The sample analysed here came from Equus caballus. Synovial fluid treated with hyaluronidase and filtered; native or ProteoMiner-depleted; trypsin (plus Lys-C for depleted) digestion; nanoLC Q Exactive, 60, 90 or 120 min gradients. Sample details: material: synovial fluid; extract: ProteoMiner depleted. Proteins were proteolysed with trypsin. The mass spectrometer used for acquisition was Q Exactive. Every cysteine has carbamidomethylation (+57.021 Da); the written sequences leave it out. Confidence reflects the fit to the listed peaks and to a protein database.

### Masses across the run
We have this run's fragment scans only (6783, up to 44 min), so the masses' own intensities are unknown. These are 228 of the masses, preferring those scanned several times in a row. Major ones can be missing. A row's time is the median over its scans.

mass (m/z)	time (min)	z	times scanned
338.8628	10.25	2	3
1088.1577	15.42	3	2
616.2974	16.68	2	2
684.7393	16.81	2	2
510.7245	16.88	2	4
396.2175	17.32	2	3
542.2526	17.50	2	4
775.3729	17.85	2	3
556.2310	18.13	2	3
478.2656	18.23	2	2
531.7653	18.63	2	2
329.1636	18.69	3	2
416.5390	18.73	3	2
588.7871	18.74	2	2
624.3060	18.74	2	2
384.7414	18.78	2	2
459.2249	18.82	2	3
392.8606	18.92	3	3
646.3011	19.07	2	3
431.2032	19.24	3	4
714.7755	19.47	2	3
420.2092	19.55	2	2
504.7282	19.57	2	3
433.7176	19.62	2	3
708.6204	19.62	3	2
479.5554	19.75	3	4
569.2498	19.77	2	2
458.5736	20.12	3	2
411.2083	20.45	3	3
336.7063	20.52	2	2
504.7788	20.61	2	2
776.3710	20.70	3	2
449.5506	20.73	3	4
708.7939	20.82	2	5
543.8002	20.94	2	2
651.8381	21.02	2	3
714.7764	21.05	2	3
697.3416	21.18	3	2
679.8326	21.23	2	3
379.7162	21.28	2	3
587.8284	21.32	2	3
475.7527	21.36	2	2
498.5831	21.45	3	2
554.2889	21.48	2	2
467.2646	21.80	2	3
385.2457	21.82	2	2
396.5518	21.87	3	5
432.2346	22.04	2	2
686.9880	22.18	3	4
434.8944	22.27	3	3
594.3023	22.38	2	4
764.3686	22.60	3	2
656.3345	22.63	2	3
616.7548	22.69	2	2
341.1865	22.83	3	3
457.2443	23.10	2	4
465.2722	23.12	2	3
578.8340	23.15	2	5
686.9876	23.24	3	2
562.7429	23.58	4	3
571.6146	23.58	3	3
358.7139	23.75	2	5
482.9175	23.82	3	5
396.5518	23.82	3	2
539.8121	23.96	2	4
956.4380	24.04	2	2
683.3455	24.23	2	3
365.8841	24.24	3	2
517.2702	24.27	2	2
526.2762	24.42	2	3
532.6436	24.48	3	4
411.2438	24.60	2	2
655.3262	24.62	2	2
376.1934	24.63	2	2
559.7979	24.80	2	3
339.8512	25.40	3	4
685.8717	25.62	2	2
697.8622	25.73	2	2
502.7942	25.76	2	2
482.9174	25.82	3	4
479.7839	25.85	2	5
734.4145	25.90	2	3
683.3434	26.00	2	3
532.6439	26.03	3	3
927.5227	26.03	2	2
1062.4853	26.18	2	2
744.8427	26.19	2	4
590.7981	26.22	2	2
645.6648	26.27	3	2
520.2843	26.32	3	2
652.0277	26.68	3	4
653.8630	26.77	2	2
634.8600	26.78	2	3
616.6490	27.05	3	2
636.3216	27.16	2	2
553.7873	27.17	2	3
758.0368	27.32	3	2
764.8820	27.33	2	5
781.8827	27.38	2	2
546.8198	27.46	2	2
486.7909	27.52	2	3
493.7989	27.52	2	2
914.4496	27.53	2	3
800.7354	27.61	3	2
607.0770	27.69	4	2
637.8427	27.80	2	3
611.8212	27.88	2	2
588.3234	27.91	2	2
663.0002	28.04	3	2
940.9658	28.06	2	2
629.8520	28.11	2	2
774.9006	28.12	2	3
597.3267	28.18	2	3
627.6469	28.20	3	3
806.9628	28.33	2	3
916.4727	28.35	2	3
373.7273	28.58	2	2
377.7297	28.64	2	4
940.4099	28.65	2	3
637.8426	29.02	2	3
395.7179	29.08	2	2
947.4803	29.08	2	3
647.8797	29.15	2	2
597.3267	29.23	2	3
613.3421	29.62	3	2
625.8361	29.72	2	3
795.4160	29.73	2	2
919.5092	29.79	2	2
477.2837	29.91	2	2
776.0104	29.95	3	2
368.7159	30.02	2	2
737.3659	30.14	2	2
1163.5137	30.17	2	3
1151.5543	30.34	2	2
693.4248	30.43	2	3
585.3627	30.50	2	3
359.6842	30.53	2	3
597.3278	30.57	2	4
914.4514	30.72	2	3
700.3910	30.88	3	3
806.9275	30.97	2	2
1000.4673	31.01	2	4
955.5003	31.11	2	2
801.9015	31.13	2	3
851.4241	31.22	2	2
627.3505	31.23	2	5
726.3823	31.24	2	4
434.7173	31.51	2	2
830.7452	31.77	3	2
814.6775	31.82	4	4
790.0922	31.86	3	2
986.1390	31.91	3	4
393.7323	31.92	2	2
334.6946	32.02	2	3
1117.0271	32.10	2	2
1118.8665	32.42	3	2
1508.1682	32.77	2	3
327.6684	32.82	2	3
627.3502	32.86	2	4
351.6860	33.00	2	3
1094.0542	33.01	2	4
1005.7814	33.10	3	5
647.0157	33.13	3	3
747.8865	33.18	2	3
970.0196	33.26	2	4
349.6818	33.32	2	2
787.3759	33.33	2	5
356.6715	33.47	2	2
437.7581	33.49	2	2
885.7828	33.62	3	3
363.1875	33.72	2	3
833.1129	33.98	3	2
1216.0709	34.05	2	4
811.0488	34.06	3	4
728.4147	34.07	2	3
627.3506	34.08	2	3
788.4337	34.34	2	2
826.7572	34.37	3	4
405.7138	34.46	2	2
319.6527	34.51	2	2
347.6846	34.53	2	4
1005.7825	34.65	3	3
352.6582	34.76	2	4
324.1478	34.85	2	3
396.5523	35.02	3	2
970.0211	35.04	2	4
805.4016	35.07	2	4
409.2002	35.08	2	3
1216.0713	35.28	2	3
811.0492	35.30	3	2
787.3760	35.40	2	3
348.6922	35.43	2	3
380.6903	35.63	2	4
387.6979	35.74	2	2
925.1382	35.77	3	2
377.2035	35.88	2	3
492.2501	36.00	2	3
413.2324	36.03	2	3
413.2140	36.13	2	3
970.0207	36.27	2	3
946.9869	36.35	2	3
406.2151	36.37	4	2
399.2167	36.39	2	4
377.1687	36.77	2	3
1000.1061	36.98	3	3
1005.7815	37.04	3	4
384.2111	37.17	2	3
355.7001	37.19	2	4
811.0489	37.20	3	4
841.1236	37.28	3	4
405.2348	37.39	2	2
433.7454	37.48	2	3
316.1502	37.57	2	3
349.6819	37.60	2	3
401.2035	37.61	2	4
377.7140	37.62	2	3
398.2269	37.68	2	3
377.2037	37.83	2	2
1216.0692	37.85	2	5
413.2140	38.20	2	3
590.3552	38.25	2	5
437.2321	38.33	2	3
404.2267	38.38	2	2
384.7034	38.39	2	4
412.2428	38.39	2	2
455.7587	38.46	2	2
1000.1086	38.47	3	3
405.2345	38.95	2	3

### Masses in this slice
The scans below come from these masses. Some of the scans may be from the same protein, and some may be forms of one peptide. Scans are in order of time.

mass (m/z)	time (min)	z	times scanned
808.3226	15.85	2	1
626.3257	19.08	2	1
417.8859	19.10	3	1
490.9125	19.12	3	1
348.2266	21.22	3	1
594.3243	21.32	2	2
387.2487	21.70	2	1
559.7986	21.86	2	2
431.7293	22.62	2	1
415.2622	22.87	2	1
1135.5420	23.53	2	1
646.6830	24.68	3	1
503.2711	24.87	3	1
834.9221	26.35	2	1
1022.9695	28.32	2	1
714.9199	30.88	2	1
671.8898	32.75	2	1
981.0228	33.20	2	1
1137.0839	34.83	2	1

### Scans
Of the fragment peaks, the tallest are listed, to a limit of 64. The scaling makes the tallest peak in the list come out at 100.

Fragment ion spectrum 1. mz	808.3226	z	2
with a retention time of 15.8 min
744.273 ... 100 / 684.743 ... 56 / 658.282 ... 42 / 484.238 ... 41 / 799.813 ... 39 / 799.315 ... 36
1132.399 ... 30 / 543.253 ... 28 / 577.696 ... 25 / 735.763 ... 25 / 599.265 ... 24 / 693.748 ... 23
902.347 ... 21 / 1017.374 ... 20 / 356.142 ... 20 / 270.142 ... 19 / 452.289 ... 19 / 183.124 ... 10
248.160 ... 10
Sequence: RAAEDDEDDDVDTK plus a sodium ion in place of a proton (+21.982 Da), site not determined
How sure: possible, 40%
Marked peaks:
  248.160 y2
  484.238 y4
  599.265 y5
  543.253 b5
  658.282 b6
  902.347 b8
  1017.374 b9
  1132.399 b10
  684.743 b12(2+)
  799.315 prec-H2O(2+)
  799.813 prec-NH3(2+)

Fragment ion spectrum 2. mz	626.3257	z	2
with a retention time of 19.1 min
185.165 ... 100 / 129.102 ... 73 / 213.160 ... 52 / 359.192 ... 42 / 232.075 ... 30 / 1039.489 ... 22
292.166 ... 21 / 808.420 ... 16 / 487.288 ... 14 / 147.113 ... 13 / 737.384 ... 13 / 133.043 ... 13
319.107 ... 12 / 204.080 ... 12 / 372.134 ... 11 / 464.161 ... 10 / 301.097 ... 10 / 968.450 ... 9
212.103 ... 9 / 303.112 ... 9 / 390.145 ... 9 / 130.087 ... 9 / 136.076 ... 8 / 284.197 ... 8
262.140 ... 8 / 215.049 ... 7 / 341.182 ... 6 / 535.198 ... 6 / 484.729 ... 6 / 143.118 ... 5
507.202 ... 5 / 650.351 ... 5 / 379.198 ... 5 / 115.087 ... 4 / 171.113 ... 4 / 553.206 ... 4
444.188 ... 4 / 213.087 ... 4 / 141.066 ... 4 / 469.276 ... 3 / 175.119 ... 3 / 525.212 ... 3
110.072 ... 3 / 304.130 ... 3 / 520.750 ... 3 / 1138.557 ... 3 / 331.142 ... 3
Sequence: IVACASYKPDK
How sure: confident, 99%
Marked peaks:
  147.113 y1
  262.140 y2
  359.192 y3
  487.288 y4
  650.351 y5
  737.384 y6
  808.420 y7
  968.450 y8
  484.729 y8(2+)
  1039.489 y9
  1138.557 y10
  213.160 b2
  284.197 b3
  129.102 y1-H2O
  130.087 y1-NH3
  341.182 y3-H2O
  469.276 y4-H2O
  185.165 a2
  143.118 int VA-CO
  171.113 int VA
  204.080 int AC-CO
  213.087 int PD
  232.075 int AC
  292.166 int YK
  301.097 int CAS-H2O
  303.112 int ACA
  319.107 int CAS
  331.142 int VAC
  379.198 int SYK
  390.145 int ACAS
  133.043 C(cam) immonium
  136.076 Y immonium

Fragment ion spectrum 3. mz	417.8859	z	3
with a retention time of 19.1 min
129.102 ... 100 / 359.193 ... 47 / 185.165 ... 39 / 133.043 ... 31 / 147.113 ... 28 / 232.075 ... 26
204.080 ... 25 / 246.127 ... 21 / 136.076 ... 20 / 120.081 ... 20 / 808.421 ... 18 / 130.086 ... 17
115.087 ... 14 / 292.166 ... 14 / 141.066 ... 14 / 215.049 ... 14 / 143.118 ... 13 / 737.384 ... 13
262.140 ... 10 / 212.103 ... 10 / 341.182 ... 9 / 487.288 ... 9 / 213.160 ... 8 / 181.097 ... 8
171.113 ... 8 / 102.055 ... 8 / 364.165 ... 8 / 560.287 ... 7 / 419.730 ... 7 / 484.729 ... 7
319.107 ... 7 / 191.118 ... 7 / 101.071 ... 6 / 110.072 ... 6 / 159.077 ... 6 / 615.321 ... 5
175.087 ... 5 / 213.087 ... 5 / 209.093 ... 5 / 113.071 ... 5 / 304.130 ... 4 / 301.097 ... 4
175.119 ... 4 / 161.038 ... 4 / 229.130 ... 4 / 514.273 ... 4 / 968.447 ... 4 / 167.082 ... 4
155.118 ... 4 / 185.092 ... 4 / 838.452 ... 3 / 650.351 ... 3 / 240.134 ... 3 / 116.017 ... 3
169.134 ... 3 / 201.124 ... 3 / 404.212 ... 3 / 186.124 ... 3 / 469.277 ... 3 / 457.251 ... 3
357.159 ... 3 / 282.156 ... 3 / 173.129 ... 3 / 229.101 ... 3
Same neutral mass as scan 2, at another charge and at about the same time. Shared peaks include that scan's y2, y3, y4, y5, y6, y7, y8 and y8(2+).
Sequence: IVACASYKPDK
How sure: confident, 99%
Marked peaks:
  147.113 y1
  262.140 y2
  359.193 y3
  487.288 y4
  650.351 y5
  737.384 y6
  808.421 y7
  968.447 y8
  484.729 y8(2+)
  213.160 b2
  129.102 y1-H2O
  130.086 y1-NH3
  341.182 y3-H2O
  469.277 y4-H2O
  185.165 a2
  301.097 int CAS-H2O
  319.107 int CAS
  133.043 C(cam) immonium
  136.076 Y immonium

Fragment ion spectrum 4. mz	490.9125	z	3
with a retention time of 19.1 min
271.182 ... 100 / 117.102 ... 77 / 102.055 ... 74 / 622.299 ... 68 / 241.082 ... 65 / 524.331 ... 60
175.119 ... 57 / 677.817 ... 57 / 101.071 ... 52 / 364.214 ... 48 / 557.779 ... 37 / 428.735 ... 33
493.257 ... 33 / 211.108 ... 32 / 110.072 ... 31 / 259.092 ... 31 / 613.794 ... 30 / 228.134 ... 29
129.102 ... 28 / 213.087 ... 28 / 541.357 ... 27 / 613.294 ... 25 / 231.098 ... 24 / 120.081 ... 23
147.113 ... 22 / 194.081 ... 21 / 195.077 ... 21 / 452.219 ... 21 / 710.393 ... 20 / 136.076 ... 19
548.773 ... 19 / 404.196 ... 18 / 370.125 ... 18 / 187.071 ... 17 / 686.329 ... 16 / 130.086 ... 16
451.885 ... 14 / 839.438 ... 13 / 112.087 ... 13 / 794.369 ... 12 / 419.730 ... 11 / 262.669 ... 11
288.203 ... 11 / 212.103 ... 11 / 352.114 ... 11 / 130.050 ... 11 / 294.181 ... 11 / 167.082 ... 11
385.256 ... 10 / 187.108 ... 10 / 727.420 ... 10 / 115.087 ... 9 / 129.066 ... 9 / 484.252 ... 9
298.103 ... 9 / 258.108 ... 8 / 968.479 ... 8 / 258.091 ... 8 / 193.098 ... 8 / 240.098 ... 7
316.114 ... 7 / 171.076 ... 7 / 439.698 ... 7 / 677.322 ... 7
Sequence: VQEEEEGEPRLR
How sure: confident, 99%
Marked peaks:
  175.119 y1
  288.203 y2
  541.357 y4
  271.182 y4(2+)
  727.420 y6
  364.214 y6(2+)
  428.735 y7(2+)
  493.257 y8(2+)
  557.779 y9(2+)
  622.299 y10(2+)
  686.329 y11(2+)
  228.134 b2
  524.331 y4-NH3
  262.669 y4-NH3(2+)
  710.393 y6-NH3
  839.438 y7-NH3
  419.730 y7-H2O(2+)
  968.479 y8-NH3
  484.252 y8-H2O(2+)
  548.773 y9-H2O(2+)
  613.294 y10-H2O(2+)
  677.322 y11-H2O(2+)
  677.817 y11-NH3(2+)
  211.108 b2-NH3
  187.071 int EG
  231.098 int EE-CO
  240.098 int QE-H2O
  241.082 int EE-H2O
  258.108 int QE
  259.092 int EE
  298.103 int EEG-H2O
  316.114 int EEG
  101.071 Q immonium
  102.055 E immonium
  112.087 R-NH3 immonium
  613.794 y10-H2O(2+) iso1

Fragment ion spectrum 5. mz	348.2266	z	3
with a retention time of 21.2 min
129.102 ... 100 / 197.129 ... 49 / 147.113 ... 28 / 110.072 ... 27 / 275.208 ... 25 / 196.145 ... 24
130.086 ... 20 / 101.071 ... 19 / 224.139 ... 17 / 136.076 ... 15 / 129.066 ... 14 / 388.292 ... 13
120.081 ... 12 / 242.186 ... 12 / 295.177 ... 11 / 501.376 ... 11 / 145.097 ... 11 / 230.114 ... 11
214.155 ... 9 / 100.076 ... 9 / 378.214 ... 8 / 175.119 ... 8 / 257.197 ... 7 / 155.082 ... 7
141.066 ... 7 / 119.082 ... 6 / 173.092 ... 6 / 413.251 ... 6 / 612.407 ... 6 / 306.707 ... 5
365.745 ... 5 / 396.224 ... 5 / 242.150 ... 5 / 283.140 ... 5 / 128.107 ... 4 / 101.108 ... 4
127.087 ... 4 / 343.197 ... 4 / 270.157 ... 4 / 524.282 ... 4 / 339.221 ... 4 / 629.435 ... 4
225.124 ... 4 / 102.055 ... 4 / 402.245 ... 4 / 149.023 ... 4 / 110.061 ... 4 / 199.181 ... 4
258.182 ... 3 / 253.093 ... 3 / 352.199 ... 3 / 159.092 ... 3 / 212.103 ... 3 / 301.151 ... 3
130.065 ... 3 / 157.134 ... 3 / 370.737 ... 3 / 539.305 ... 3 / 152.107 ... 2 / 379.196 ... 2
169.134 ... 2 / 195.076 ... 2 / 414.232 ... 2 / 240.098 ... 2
Sequence: QLATQIIKK
How sure: confident, 99%
Marked peaks:
  147.113 y1
  275.208 y2
  388.292 y3
  501.376 y4
  629.435 y5
  365.745 y6(2+)
  242.150 b2
  414.232 b4
  129.102 y1-H2O
  130.086 y1-NH3
  257.197 y2-H2O
  258.182 y2-NH3
  612.407 y5-NH3
  306.707 y5-NH3(2+)
  224.139 b2-H2O
  225.124 b2-NH3
  295.177 b3-H2O
  396.224 b4-H2O
  524.282 b5-H2O
  101.071 a1
  214.155 a2
  283.140 int ATQ-H2O
  301.151 int ATQ
  343.197 int TQI
  101.108 K immonium

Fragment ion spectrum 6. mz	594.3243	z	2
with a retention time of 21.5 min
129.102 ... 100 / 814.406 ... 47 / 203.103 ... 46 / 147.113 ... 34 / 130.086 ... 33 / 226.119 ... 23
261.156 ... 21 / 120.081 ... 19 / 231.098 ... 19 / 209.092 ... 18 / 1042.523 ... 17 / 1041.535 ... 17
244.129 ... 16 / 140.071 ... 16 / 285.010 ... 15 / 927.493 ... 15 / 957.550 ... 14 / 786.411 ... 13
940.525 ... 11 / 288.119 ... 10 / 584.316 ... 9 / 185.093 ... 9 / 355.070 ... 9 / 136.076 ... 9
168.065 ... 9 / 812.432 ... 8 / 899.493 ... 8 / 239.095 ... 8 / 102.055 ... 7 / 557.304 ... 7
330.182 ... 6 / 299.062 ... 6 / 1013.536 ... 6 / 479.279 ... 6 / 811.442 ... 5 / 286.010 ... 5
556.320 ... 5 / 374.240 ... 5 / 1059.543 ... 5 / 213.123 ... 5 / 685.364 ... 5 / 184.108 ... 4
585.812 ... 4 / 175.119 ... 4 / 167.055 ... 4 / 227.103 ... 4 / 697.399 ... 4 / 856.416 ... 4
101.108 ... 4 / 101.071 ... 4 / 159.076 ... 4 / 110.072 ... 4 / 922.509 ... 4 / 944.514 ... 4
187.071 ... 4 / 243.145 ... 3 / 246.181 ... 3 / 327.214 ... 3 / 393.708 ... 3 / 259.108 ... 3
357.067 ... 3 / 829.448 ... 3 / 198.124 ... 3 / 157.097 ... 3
Sequence: KDNKQEAINK
How sure: confident, 99%
Marked peaks:
  147.113 y1
  261.156 y2
  374.240 y3
  944.514 y8
  1059.543 y9
  244.129 b2
  814.406 b7
  927.493 b8
  1041.535 b9
  129.102 y1-H2O
  130.086 y1-NH3
  243.145 y2-H2O
  1042.523 y9-NH3
  226.119 b2-H2O
  227.103 b2-NH3
  101.108 a1
  786.411 a7
  899.493 a8
  1013.536 a9
  585.812 prec-NH3(2+)
  101.071 Q immonium
  102.055 E immonium

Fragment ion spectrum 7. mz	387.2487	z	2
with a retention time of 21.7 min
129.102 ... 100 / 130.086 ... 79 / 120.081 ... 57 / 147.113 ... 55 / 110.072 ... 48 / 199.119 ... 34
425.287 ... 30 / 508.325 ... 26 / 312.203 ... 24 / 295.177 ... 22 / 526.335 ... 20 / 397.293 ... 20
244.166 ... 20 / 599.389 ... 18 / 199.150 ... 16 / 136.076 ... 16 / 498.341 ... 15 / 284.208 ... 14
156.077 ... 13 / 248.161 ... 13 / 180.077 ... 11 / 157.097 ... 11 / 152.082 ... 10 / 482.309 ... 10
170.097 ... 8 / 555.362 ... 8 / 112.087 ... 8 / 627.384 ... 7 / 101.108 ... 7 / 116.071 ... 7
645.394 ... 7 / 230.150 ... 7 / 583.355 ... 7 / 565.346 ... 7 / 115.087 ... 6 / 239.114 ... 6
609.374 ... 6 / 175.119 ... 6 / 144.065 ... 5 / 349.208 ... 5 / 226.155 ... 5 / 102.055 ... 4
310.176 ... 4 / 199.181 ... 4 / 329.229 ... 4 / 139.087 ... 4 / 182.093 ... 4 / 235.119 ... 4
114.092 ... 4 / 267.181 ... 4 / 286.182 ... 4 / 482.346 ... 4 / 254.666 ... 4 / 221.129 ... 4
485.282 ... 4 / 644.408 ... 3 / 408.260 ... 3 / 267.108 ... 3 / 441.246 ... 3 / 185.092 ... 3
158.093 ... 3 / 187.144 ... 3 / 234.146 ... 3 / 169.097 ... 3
Sequence: KKAPTTK
How sure: likely, 75%
Marked peaks:
  147.113 y1
  248.161 y2
  349.208 y3
  645.394 y6
  425.287 b4
  526.335 b5
  627.384 b6
  129.102 y1-H2O
  130.086 y1-NH3
  230.150 y2-H2O
  408.260 b4-NH3
  508.325 b5-H2O
  254.666 b5-H2O(2+)
  609.374 b6-H2O
  101.108 a1
  397.293 a4
  498.341 a5
  599.389 a6

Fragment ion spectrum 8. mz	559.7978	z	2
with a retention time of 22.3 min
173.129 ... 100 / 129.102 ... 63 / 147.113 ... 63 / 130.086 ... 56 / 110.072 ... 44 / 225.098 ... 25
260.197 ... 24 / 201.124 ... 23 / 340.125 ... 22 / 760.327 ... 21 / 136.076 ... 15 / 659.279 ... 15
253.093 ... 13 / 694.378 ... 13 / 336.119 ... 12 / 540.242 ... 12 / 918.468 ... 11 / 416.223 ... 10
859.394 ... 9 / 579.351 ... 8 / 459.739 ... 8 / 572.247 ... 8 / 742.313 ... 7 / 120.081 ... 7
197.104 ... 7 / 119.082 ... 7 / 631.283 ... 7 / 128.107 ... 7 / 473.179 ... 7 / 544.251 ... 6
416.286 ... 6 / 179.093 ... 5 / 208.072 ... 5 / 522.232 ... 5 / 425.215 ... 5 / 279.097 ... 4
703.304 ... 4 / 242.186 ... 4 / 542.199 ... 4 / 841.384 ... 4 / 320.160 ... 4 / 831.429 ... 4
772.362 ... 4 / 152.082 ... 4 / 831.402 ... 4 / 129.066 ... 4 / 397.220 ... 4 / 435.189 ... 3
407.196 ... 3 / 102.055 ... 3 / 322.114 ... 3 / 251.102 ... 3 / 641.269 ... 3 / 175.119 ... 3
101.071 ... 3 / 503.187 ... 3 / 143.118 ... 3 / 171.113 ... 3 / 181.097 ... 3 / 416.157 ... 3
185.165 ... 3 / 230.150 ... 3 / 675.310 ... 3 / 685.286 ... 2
Sequence: SLSHDYGVLK
How sure: confident, 99%
Marked peaks:
  147.113 y1
  260.197 y2
  416.286 y4
  579.351 y5
  694.378 y6
  831.429 y7
  416.223 y7(2+)
  918.468 y8
  459.739 y8(2+)
  201.124 b2
  425.215 b4
  540.242 b5
  703.304 b6
  760.327 b7
  859.394 b8
  129.102 y1-H2O
  130.086 y1-NH3
  242.186 y2-H2O
  522.232 b5-H2O
  742.313 b7-H2O
  841.384 b8-H2O
  173.129 a2
  397.220 a4
  675.310 a6
  831.402 a8
  197.104 int SH-CO
  225.098 int SH
  251.102 int DY-CO
  253.093 int HD
  279.097 int DY
  320.160 int YGV
  322.114 int SHD-H2O
  336.119 int DYG
  340.125 int SHD
  416.157 int HDY
  435.189 int DYGV
  473.179 int HDYG
  503.187 int SHDY
  110.072 H immonium
  136.076 Y immonium

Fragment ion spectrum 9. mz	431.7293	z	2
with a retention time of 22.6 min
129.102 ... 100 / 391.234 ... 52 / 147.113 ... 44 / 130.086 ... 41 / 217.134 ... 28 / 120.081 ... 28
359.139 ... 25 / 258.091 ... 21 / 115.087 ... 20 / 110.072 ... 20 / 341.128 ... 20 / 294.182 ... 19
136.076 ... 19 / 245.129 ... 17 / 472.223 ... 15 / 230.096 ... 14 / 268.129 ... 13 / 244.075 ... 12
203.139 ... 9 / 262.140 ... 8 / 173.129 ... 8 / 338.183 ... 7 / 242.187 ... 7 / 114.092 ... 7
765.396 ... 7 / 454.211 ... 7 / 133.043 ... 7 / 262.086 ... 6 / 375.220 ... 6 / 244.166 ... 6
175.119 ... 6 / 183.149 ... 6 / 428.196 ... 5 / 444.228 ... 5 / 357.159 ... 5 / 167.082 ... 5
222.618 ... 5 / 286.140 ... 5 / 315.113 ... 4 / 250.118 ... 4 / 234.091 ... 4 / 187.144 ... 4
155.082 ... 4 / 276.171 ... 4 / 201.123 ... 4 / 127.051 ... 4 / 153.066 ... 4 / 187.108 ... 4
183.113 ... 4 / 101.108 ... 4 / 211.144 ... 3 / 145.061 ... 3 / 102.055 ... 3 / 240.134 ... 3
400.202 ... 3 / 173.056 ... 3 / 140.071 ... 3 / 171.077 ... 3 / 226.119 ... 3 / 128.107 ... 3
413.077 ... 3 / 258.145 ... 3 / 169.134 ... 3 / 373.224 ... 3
Sequence: PCTIPFK
How sure: confident, 99%
Marked peaks:
  147.113 y1
  294.182 y2
  391.234 y3
  765.396 y6
  258.091 b2
  359.139 b3
  472.223 b4
  129.102 y1-H2O
  130.086 y1-NH3
  276.171 y2-H2O
  373.224 y3-H2O
  341.128 b3-H2O
  454.211 b4-H2O
  230.096 a2
  444.228 a4
  183.149 int IP-CO
  211.144 int IP
  217.134 int PF-CO
  234.091 int CT-CO
  244.075 int CT-H2O
  245.129 int PF
  262.086 int CT
  101.108 K immonium
  120.081 F immonium
  133.043 C(cam) immonium

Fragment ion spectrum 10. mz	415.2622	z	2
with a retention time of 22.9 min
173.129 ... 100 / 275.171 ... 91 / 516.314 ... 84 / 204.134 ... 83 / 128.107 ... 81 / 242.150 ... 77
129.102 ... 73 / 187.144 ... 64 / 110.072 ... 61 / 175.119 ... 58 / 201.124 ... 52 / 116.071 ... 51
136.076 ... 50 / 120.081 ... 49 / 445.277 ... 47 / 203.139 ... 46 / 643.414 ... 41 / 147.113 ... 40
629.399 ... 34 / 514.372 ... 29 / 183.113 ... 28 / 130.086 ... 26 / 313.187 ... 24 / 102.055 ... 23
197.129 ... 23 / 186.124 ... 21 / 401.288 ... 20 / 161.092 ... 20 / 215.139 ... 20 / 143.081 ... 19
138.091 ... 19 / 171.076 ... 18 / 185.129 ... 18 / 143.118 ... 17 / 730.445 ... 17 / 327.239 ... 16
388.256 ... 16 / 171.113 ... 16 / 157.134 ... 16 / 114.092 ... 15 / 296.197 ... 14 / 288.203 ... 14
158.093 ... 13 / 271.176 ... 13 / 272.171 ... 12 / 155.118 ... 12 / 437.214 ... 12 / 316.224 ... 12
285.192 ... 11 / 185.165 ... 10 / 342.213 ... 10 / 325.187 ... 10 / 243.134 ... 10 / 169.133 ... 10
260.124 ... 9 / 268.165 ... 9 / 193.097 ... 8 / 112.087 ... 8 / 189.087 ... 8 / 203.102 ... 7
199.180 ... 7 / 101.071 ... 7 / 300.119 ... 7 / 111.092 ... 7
Sequence: VTIAGLAGK
How sure: confident, 99%
Marked peaks:
  147.113 y1
  204.134 y2
  275.171 y3
  388.256 y4
  445.277 y5
  516.314 y6
  629.399 y7
  730.445 y8
  201.124 b2
  129.102 y1-H2O
  130.086 y1-NH3
  186.124 y2-H2O
  183.113 b2-H2O
  296.197 b3-H2O
  173.129 a2
  242.150 int IAG
  313.187 int AGLA

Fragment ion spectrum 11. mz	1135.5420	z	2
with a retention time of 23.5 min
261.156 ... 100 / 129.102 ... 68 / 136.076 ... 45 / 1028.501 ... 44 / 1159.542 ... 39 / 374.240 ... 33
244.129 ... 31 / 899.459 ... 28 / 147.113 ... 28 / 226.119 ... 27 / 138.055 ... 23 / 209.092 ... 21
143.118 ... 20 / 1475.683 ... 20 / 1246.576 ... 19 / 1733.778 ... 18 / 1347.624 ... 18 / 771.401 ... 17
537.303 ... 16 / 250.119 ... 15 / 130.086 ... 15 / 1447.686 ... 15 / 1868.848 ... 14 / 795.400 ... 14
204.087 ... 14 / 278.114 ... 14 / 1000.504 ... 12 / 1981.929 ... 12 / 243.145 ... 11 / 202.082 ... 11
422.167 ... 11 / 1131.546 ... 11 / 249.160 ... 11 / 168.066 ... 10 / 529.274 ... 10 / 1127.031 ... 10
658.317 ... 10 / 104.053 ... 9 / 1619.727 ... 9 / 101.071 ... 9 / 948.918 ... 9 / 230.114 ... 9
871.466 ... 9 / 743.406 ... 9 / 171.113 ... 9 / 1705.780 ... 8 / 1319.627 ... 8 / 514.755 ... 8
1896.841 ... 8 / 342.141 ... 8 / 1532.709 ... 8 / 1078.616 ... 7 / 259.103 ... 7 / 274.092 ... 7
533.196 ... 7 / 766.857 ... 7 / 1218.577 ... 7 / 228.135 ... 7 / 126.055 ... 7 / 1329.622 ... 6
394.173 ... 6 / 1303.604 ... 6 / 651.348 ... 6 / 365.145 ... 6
Sequence: AVSDRELQEMSTQGSNYINK
How sure: confident, 99%
Marked peaks:
  147.113 y1
  261.156 y2
  374.240 y3
  537.303 y4
  651.348 y5
  795.400 y7
  171.113 b2
  529.274 b5
  658.317 b6
  771.401 b7
  899.459 b8
  1028.501 b9
  1159.542 b10
  1246.576 b11
  1347.624 b12
  1475.683 b13
  1532.709 b14
  766.857 b14(2+)
  1619.727 b15
  1733.778 b16
  1896.841 b17
  948.918 b17(2+)
  129.102 y1-H2O
  130.086 y1-NH3
  243.145 y2-H2O
  244.129 y2-NH3
  1329.622 b12-H2O
  143.118 a2
  743.406 a7
  871.466 a8
  1000.504 a9
  1131.546 a10
  1218.577 a11
  1319.627 a12
  1447.686 a13
  1705.780 a16
  1868.848 a17
  1127.031 prec-NH3(2+)
  202.082 int SN
  228.135 int IN
  230.114 int TQ
  250.119 int NY-CO
  259.103 int GSN
  278.114 int NY
  365.145 int SNY
  422.167 int GSNY
  101.071 Q immonium
  104.053 M immonium
  136.076 Y immonium

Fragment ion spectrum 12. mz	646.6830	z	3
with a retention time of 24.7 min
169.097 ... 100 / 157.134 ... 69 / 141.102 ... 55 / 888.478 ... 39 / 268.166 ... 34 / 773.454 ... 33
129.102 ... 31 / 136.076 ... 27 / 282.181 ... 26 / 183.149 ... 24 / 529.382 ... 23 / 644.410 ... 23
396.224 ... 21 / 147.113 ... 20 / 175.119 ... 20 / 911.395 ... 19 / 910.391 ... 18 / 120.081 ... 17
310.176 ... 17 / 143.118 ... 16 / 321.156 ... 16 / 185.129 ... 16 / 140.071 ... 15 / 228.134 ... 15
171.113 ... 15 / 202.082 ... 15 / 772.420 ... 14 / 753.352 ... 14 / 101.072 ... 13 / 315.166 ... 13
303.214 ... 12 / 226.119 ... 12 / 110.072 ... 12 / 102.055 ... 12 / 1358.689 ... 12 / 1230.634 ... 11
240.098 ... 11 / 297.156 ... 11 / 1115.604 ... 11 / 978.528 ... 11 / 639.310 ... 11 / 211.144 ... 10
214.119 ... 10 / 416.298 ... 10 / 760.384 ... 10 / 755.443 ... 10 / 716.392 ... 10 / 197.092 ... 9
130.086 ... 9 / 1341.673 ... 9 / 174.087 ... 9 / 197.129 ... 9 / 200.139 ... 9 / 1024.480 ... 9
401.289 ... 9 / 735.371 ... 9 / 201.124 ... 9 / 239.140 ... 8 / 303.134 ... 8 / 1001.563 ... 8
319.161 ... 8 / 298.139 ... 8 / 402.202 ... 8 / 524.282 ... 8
Sequence: ALPAVQQDNLDEDLIRK
How sure: confident, 99%
Marked peaks:
  147.113 y1
  303.214 y2
  416.298 y3
  529.382 y4
  644.410 y5
  773.454 y6
  888.478 y7
  1001.563 y8
  1115.604 y9
  1230.634 y10
  1358.689 y11
  185.129 b2
  282.181 b3
  129.102 y1-H2O
  130.086 y1-NH3
  200.139 y3-NH3(2+)
  755.443 y6-H2O
  1341.673 y11-NH3
  735.371 y12-NH3(2+)
  157.134 a2
  268.166 int PAV
  396.224 int PAVQ
  524.282 int PAVQQ
  639.310 int PAVQQD
  101.072 Q immonium
  102.055 E immonium

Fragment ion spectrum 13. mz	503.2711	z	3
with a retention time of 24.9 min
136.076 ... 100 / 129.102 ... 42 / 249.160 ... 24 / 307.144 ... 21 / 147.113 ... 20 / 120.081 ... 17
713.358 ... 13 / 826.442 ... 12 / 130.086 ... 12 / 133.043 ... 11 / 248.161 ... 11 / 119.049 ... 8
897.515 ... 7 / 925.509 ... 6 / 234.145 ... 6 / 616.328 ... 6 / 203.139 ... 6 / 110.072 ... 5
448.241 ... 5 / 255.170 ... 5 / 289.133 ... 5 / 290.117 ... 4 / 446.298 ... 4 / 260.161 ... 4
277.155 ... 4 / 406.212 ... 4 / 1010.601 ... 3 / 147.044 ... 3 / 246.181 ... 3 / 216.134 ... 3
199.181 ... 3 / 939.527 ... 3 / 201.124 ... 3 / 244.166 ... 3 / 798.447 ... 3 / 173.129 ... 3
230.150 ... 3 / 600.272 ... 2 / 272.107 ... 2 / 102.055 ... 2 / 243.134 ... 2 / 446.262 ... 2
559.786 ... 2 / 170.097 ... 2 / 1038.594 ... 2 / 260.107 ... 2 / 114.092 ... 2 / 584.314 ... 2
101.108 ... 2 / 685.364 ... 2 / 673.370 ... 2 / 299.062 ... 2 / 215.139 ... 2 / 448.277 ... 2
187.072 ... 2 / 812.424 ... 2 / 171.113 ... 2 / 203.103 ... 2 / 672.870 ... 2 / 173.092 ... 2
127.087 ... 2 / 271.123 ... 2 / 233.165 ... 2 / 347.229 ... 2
Sequence: YLIQRGEEIVCK
How sure: confident, 99%
Marked peaks:
  147.113 y1
  307.144 y2
  406.212 y3
  559.786 y9(2+)
  616.328 y10(2+)
  672.870 y11(2+)
  277.155 b2
  129.102 y1-H2O
  130.086 y1-NH3
  289.133 y2-H2O
  290.117 y2-NH3
  249.160 a2
  187.072 int GE
  215.139 int EI-CO
  243.134 int EI
  260.107 int VC
  101.108 K immonium
  102.055 E immonium
  133.043 C(cam) immonium
  136.076 Y immonium
  673.370 y11(2+) iso1

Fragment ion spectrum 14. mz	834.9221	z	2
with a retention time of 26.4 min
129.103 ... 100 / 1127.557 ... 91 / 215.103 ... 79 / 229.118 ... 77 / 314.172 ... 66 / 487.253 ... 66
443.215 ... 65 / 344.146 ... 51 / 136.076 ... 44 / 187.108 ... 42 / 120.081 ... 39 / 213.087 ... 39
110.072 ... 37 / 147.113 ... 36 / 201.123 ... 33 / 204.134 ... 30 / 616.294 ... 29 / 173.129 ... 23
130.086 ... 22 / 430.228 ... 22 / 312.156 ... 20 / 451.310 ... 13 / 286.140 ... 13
Sequence: VDVEVPDVSIEGPEGK
How sure: confident, 99%
Marked peaks:
  147.113 y1
  204.134 y2
  430.228 y4
  487.253 y5
  616.294 y6
  1127.557 y11
  215.103 b2
  314.172 b3
  443.215 b4
  129.103 y1-H2O
  130.086 y1-NH3
  187.108 a2
  173.129 int SI-CO
  201.123 int SI
  213.087 int PD
  229.118 int VE
  312.156 int VPD
  344.146 int DVE

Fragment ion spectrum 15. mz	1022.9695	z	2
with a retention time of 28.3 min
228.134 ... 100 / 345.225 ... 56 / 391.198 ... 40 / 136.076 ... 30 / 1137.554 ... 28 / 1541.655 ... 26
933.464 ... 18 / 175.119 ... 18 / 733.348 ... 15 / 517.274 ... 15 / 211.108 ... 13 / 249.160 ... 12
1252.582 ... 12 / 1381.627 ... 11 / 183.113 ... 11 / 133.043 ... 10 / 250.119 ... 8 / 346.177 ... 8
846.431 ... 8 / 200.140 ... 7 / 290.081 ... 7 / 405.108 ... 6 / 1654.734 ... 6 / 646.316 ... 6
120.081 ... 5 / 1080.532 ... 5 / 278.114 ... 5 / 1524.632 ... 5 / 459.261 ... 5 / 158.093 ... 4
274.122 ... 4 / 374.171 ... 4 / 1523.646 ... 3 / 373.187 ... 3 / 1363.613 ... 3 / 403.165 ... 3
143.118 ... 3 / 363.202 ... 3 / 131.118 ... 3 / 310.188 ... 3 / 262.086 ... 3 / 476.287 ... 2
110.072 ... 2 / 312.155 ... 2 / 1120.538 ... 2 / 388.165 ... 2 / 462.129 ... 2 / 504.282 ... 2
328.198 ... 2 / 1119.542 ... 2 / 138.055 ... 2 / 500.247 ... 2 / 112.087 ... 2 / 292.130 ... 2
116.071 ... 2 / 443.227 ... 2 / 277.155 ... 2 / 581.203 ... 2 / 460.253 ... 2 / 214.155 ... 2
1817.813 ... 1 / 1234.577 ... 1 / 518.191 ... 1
Sequence: LNYICEDGFSLSEGDGIR
How sure: confident, 99%
Marked peaks:
  175.119 y1
  345.225 y3
  460.253 y4
  517.274 y5
  646.316 y6
  733.348 y7
  846.431 y8
  933.464 y9
  1080.532 y10
  1137.554 y11
  1252.582 y12
  1381.627 y13
  1541.655 y14
  1654.734 y15
  1817.813 y16
  228.134 b2
  391.198 b3
  504.282 b4
  158.093 y1-NH3
  328.198 y3-NH3
  443.227 y4-NH3
  500.247 y5-NH3
  1119.542 y11-H2O
  1234.577 y12-H2O
  1363.613 y13-H2O
  1523.646 y14-H2O
  1524.632 y14-NH3
  211.108 b2-NH3
  373.187 b3-H2O
  374.171 b3-NH3
  200.140 a2
  363.202 a3
  476.287 a4
  249.160 int YI-CO
  250.119 int NY-CO
  262.086 int CE-CO
  274.122 int IC
  277.155 int YI
  278.114 int NY
  290.081 int CE
  292.130 int GFS
  403.165 int ICE
  405.108 int CED
  462.129 int CEDG
  518.191 int ICED
  112.087 R-NH3 immonium
  120.081 F immonium
  133.043 C(cam) immonium
  136.076 Y immonium
  1120.538 y11-H2O iso1

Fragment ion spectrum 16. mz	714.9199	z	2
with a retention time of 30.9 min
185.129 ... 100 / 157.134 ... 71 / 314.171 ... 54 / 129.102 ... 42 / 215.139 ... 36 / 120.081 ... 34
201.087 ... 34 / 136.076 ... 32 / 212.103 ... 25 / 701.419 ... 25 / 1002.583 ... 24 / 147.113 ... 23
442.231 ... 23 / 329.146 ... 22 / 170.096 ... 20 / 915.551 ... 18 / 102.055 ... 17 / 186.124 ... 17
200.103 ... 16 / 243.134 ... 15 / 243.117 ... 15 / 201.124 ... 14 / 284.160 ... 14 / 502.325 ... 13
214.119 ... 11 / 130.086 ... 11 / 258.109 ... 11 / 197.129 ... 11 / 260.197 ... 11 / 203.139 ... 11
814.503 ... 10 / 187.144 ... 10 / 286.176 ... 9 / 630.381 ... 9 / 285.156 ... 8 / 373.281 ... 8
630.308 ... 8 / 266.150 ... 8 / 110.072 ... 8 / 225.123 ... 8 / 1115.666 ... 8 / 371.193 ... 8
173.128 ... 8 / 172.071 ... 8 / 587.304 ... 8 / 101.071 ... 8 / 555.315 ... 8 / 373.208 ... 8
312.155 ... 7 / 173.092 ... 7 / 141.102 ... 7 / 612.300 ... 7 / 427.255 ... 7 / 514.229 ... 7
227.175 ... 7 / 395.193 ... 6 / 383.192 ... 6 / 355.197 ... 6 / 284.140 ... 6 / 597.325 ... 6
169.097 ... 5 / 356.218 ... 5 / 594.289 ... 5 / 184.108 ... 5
Sequence: IAELSTIAQEIIK
How sure: confident, 99%
Marked peaks:
  147.113 y1
  260.197 y2
  373.281 y3
  502.325 y4
  630.381 y5
  701.419 y6
  814.503 y7
  915.551 y8
  1002.583 y9
  1115.666 y10
  185.129 b2
  314.171 b3
  427.255 b4
  129.102 y1-H2O
  130.086 y1-NH3
  597.325 b6-H2O
  157.134 a2
  286.176 a3
  329.146 int AQE
  356.218 int EII
  371.193 int QEI
  373.208 int STIA
  442.231 int IAQE
  101.071 Q immonium
  102.055 E immonium

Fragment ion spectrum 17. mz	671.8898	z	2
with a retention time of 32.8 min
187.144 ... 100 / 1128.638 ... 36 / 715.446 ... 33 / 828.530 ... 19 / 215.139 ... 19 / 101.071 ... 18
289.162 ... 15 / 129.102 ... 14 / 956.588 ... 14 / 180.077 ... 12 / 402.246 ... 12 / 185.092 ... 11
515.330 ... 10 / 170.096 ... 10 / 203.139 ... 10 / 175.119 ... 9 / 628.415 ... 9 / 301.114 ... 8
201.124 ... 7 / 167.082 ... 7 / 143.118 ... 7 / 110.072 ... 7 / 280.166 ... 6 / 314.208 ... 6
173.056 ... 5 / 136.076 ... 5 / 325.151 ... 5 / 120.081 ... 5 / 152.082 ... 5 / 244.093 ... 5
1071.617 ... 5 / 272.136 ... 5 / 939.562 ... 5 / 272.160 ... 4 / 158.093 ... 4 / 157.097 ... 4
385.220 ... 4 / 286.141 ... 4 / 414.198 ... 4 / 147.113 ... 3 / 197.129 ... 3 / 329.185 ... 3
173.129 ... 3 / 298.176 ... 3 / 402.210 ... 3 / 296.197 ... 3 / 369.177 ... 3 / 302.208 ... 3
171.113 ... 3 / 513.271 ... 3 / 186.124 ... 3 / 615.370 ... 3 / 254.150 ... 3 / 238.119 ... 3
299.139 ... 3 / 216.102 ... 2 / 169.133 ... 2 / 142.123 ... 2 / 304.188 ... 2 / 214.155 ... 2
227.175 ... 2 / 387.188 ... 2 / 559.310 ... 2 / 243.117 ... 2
Sequence: TLGDQLSLLLGGR
How sure: confident, 99%
Marked peaks:
  175.119 y1
  289.162 y3
  402.246 y4
  515.330 y5
  628.415 y6
  715.446 y7
  828.530 y8
  956.588 y9
  1071.617 y10
  1128.638 y11
  215.139 b2
  272.160 b3
  387.188 b4
  158.093 y1-NH3
  272.136 y3-NH3
  385.220 y4-NH3
  939.562 y9-NH3
  197.129 b2-H2O
  254.150 b3-H2O
  369.177 b4-H2O
  187.144 a2
  143.118 int LG-CO
  171.113 int LG
  173.056 int GD
  173.129 int LS-CO
  201.124 int LS
  227.175 int LL
  244.093 int DQ
  286.141 int LGD
  296.197 int LSL-H2O
  301.114 int GDQ
  314.208 int LSL
  414.198 int LGDQ
  101.071 Q immonium

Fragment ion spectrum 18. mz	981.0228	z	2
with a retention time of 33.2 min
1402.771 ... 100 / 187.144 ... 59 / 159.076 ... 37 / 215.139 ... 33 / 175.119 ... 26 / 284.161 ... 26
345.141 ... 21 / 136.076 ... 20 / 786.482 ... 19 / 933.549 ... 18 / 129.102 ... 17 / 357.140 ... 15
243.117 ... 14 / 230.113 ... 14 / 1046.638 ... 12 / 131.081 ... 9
Sequence: TLSAADPGSDLFSVQALLR
How sure: probable, 90%
Marked peaks:
  175.119 y1
  786.482 y7
  933.549 y8
  1046.638 y9
  1402.771 y13
  215.139 b2
  284.161 b3-H2O
  187.144 a2
  131.081 int SA-CO
  159.076 int SA
  230.113 int SAA
  345.141 int SAAD
  357.140 int DPGS

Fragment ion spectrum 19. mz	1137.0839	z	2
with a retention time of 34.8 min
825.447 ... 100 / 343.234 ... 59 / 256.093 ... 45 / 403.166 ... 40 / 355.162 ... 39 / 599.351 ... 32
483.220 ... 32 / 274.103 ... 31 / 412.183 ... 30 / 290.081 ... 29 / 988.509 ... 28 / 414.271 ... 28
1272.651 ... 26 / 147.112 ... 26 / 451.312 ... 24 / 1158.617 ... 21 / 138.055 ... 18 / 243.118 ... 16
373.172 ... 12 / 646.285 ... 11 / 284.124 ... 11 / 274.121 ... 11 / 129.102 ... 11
Sequence: DGTVLCELINGLYPEGQAPVK
How sure: confident, 99%
Marked peaks:
  147.112 y1
  343.234 y3
  414.271 y4
  599.351 y6
  825.447 y8
  988.509 y9
  1158.617 y11
  1272.651 y12
  274.103 b3
  373.172 b4
  646.285 b6
  129.102 y1-H2O
  256.093 b3-H2O
  355.162 b4-H2O
  274.121 int LC
  284.124 int PEG
  290.081 int CE
  403.166 int LCE
  412.183 int PEGQ
  483.220 int PEGQA

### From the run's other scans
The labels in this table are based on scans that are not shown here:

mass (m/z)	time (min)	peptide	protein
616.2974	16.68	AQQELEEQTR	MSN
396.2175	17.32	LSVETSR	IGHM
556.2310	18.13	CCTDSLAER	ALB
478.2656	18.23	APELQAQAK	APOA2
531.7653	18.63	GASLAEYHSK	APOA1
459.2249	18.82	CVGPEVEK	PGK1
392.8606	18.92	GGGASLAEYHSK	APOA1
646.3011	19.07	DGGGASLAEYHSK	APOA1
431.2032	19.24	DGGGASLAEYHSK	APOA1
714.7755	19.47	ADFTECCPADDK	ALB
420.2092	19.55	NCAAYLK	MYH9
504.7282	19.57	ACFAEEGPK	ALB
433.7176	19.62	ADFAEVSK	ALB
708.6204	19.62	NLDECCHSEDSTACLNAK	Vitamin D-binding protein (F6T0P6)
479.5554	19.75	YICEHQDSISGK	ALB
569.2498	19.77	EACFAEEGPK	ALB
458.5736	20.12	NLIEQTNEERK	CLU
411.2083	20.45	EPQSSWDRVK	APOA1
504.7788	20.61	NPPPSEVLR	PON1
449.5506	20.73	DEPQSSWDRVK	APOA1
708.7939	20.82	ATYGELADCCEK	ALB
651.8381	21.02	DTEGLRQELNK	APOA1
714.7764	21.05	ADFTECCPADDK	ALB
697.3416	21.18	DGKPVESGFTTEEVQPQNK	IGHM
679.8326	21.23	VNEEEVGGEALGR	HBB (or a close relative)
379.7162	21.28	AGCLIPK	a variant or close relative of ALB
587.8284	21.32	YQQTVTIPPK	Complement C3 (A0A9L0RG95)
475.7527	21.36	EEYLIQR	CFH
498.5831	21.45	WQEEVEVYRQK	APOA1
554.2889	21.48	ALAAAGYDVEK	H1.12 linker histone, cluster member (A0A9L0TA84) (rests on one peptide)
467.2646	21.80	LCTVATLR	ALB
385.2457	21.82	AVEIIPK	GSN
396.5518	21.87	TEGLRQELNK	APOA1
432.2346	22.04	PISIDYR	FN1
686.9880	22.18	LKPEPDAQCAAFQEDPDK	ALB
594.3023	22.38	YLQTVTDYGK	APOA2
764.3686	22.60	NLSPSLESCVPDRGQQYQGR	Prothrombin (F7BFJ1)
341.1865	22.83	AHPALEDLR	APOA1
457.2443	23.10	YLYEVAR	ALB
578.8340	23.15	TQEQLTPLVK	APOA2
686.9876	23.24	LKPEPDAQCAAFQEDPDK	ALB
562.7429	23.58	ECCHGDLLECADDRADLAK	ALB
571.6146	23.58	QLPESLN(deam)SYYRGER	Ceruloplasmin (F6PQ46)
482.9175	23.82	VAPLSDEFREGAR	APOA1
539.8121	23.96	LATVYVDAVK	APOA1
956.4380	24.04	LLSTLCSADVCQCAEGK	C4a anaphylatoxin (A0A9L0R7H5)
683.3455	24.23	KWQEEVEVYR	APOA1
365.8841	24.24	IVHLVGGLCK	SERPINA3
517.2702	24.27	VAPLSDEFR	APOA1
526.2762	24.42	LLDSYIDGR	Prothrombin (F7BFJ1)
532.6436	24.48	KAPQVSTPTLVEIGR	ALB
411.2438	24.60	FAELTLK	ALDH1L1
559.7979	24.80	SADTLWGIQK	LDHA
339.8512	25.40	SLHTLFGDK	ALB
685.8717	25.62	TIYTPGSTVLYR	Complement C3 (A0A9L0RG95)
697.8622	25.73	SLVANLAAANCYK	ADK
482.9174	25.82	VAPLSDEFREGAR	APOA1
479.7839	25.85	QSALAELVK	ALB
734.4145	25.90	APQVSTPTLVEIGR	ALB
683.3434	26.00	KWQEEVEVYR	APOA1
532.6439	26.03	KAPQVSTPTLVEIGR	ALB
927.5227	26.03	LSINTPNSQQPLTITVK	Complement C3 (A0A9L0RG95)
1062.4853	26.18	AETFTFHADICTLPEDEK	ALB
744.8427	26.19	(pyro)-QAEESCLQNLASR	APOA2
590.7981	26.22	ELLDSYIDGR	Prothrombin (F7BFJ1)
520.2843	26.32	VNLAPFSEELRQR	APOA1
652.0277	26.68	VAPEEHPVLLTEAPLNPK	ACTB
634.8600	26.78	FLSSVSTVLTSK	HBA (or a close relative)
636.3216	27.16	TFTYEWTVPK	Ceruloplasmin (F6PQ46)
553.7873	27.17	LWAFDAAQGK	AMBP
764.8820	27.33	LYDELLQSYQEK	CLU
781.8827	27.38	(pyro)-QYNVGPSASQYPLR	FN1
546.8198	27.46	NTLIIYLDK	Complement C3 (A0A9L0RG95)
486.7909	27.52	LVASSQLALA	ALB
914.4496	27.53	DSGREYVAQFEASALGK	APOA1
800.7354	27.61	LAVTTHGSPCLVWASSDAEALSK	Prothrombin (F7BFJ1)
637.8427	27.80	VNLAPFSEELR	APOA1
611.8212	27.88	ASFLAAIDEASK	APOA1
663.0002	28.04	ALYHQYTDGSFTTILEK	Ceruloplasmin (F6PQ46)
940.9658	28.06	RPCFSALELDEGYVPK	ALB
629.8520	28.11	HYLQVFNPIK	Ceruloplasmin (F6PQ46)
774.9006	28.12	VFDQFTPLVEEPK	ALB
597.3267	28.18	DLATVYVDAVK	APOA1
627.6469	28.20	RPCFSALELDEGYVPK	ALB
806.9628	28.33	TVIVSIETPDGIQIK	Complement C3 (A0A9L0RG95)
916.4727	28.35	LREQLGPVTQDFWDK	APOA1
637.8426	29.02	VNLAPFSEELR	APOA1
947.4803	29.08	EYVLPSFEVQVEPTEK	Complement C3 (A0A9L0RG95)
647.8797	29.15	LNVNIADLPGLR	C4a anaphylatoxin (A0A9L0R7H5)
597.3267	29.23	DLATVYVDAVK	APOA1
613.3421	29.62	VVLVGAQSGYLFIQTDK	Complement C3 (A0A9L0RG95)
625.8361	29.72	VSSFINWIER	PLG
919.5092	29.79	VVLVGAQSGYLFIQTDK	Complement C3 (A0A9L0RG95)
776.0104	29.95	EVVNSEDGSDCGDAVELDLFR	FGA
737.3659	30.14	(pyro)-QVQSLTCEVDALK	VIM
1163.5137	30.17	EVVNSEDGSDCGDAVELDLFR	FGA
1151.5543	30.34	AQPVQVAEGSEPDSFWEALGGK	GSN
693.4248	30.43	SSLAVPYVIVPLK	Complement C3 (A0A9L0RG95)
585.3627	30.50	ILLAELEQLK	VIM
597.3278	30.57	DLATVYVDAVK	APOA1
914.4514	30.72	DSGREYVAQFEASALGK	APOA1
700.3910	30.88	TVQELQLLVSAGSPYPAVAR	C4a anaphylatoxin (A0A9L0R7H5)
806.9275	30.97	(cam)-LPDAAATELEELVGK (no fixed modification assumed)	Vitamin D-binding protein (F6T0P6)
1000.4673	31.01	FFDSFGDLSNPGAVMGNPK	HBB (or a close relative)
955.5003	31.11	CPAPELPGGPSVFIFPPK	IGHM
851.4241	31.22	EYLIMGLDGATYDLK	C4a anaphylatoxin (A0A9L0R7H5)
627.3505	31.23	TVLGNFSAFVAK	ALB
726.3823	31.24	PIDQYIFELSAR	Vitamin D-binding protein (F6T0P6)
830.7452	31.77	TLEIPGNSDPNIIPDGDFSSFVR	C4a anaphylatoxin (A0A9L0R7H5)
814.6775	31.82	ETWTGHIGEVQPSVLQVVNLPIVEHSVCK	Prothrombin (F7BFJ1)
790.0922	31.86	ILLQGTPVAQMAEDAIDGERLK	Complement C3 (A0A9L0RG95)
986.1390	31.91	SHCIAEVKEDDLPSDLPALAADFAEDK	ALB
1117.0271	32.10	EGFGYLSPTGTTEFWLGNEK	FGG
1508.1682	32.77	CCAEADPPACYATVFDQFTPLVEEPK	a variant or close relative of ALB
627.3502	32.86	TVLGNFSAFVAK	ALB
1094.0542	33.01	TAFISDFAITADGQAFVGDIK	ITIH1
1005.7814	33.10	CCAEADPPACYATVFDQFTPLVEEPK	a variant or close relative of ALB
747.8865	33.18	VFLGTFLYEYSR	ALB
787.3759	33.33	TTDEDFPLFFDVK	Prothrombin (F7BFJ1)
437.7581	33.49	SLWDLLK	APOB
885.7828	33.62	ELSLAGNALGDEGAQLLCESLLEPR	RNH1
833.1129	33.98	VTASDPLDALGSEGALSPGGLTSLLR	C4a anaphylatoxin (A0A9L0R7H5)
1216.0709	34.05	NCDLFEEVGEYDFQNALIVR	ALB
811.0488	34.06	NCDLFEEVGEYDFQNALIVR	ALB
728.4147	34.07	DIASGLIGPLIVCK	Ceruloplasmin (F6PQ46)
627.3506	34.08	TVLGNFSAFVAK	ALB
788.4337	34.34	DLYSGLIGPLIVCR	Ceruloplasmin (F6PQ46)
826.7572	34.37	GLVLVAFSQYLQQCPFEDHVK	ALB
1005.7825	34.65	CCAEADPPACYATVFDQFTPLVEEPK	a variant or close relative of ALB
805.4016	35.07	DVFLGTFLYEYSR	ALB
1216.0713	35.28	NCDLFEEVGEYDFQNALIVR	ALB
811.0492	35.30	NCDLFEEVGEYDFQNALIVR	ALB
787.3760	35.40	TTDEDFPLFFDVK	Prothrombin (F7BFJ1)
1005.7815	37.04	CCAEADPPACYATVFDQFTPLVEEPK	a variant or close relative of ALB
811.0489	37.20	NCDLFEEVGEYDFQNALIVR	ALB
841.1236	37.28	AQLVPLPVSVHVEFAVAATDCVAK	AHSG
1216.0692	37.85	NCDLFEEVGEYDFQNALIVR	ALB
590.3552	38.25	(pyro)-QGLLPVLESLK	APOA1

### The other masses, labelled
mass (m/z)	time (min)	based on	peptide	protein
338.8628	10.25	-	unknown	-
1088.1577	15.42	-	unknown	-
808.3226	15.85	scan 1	RAAEDDEDDDVDTK with a sodium ion in place of a proton (+21.982 Da) (unlocalised) (only a guess)	Prothymosin alpha (A0A9L0RBN8), if the peptide is right
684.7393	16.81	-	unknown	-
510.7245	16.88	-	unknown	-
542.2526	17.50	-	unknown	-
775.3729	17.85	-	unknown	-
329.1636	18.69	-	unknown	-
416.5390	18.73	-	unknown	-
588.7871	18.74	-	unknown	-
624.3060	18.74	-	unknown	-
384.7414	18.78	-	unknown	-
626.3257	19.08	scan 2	IVACASYKPDK	Complement C5 (A0A9L0RMF3)
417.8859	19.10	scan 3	IVACASYKPDK	Complement C5 (A0A9L0RMF3)
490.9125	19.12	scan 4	VQEEEEGEPRLR	SERPINA10
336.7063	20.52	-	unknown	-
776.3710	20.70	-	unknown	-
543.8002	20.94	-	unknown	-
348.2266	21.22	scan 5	QLATQIIKK	ITIH1
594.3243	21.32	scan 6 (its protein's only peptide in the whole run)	KDNKQEAINK	Beta-defensin (A0A3Q2HBB8) (rests on one peptide)
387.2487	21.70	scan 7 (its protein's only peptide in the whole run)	KKAPTTK (uncertain)	TDRD3, if the peptide is right (rests on one peptide)
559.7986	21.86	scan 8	SLSHDYGVLK	PRDX2
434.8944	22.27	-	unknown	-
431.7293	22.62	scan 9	PCTIPFK	MRC2
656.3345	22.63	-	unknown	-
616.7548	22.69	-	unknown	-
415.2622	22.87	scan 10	VTIAGLAGK	PARK7
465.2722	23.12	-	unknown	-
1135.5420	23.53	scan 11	AVSDRELQEMSTQGSNYINK	CLU
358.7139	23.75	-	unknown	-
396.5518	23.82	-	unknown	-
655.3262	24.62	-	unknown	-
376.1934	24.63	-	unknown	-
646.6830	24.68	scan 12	ALPAVQQDNLDEDLIRK	UBA1
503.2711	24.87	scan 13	YLIQRGEEIVCK	CFH
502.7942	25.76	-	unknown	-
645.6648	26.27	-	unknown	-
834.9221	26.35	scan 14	VDVEVPDVSIEGPEGK	AHNAK
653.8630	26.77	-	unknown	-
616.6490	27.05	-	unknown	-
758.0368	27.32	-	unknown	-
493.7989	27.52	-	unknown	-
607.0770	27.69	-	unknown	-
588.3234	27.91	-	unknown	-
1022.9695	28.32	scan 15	LNYICEDGFSLSEGDGIR	CFH
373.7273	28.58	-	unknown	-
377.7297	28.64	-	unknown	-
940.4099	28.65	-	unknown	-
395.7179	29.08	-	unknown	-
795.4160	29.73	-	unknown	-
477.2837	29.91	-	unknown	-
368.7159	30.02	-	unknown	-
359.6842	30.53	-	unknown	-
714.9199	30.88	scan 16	IAELSTIAQEIIK	APOB
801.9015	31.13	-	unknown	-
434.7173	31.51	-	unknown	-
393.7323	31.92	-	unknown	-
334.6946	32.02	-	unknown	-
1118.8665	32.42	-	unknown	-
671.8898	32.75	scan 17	TLGDQLSLLLGGR	MRC2
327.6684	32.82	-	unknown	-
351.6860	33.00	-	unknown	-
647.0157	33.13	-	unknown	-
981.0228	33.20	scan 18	TLSAADPGSDLFSVQALLR	SPTA1
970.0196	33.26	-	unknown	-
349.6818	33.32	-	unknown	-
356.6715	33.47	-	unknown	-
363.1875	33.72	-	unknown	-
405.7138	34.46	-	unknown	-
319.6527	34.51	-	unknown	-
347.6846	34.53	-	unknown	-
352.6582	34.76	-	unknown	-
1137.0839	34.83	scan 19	DGTVLCELINGLYPEGQAPVK	TAGLN2
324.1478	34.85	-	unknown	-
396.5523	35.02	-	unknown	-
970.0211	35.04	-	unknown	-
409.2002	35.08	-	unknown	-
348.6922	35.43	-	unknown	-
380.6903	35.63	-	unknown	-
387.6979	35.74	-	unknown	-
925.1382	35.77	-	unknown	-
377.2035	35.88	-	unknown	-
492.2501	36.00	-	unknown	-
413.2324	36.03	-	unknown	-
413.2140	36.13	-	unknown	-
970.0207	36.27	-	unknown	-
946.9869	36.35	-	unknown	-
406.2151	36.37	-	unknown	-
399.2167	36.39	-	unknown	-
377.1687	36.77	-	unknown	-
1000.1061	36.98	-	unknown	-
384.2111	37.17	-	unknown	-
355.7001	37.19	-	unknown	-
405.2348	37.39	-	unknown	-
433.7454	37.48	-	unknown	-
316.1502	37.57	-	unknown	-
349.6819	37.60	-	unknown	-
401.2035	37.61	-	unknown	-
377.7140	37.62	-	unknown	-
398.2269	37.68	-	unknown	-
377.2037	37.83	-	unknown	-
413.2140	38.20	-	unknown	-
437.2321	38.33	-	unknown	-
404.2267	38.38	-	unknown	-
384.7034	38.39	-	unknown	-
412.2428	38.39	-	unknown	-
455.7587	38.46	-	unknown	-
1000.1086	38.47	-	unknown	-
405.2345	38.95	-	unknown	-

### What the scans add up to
- Scans 9 and 17: 2 peptides of C-type mannose receptor 2 (MRC2, F6SEM5). These scans cover residues 94-106 and 155-161 of its 1456 residues.
- Scans 13 and 15: 2 peptides of Complement factor H (CFH, F7E3H8). These scans cover residues 849-860 and 911-928 of its 1192 residues.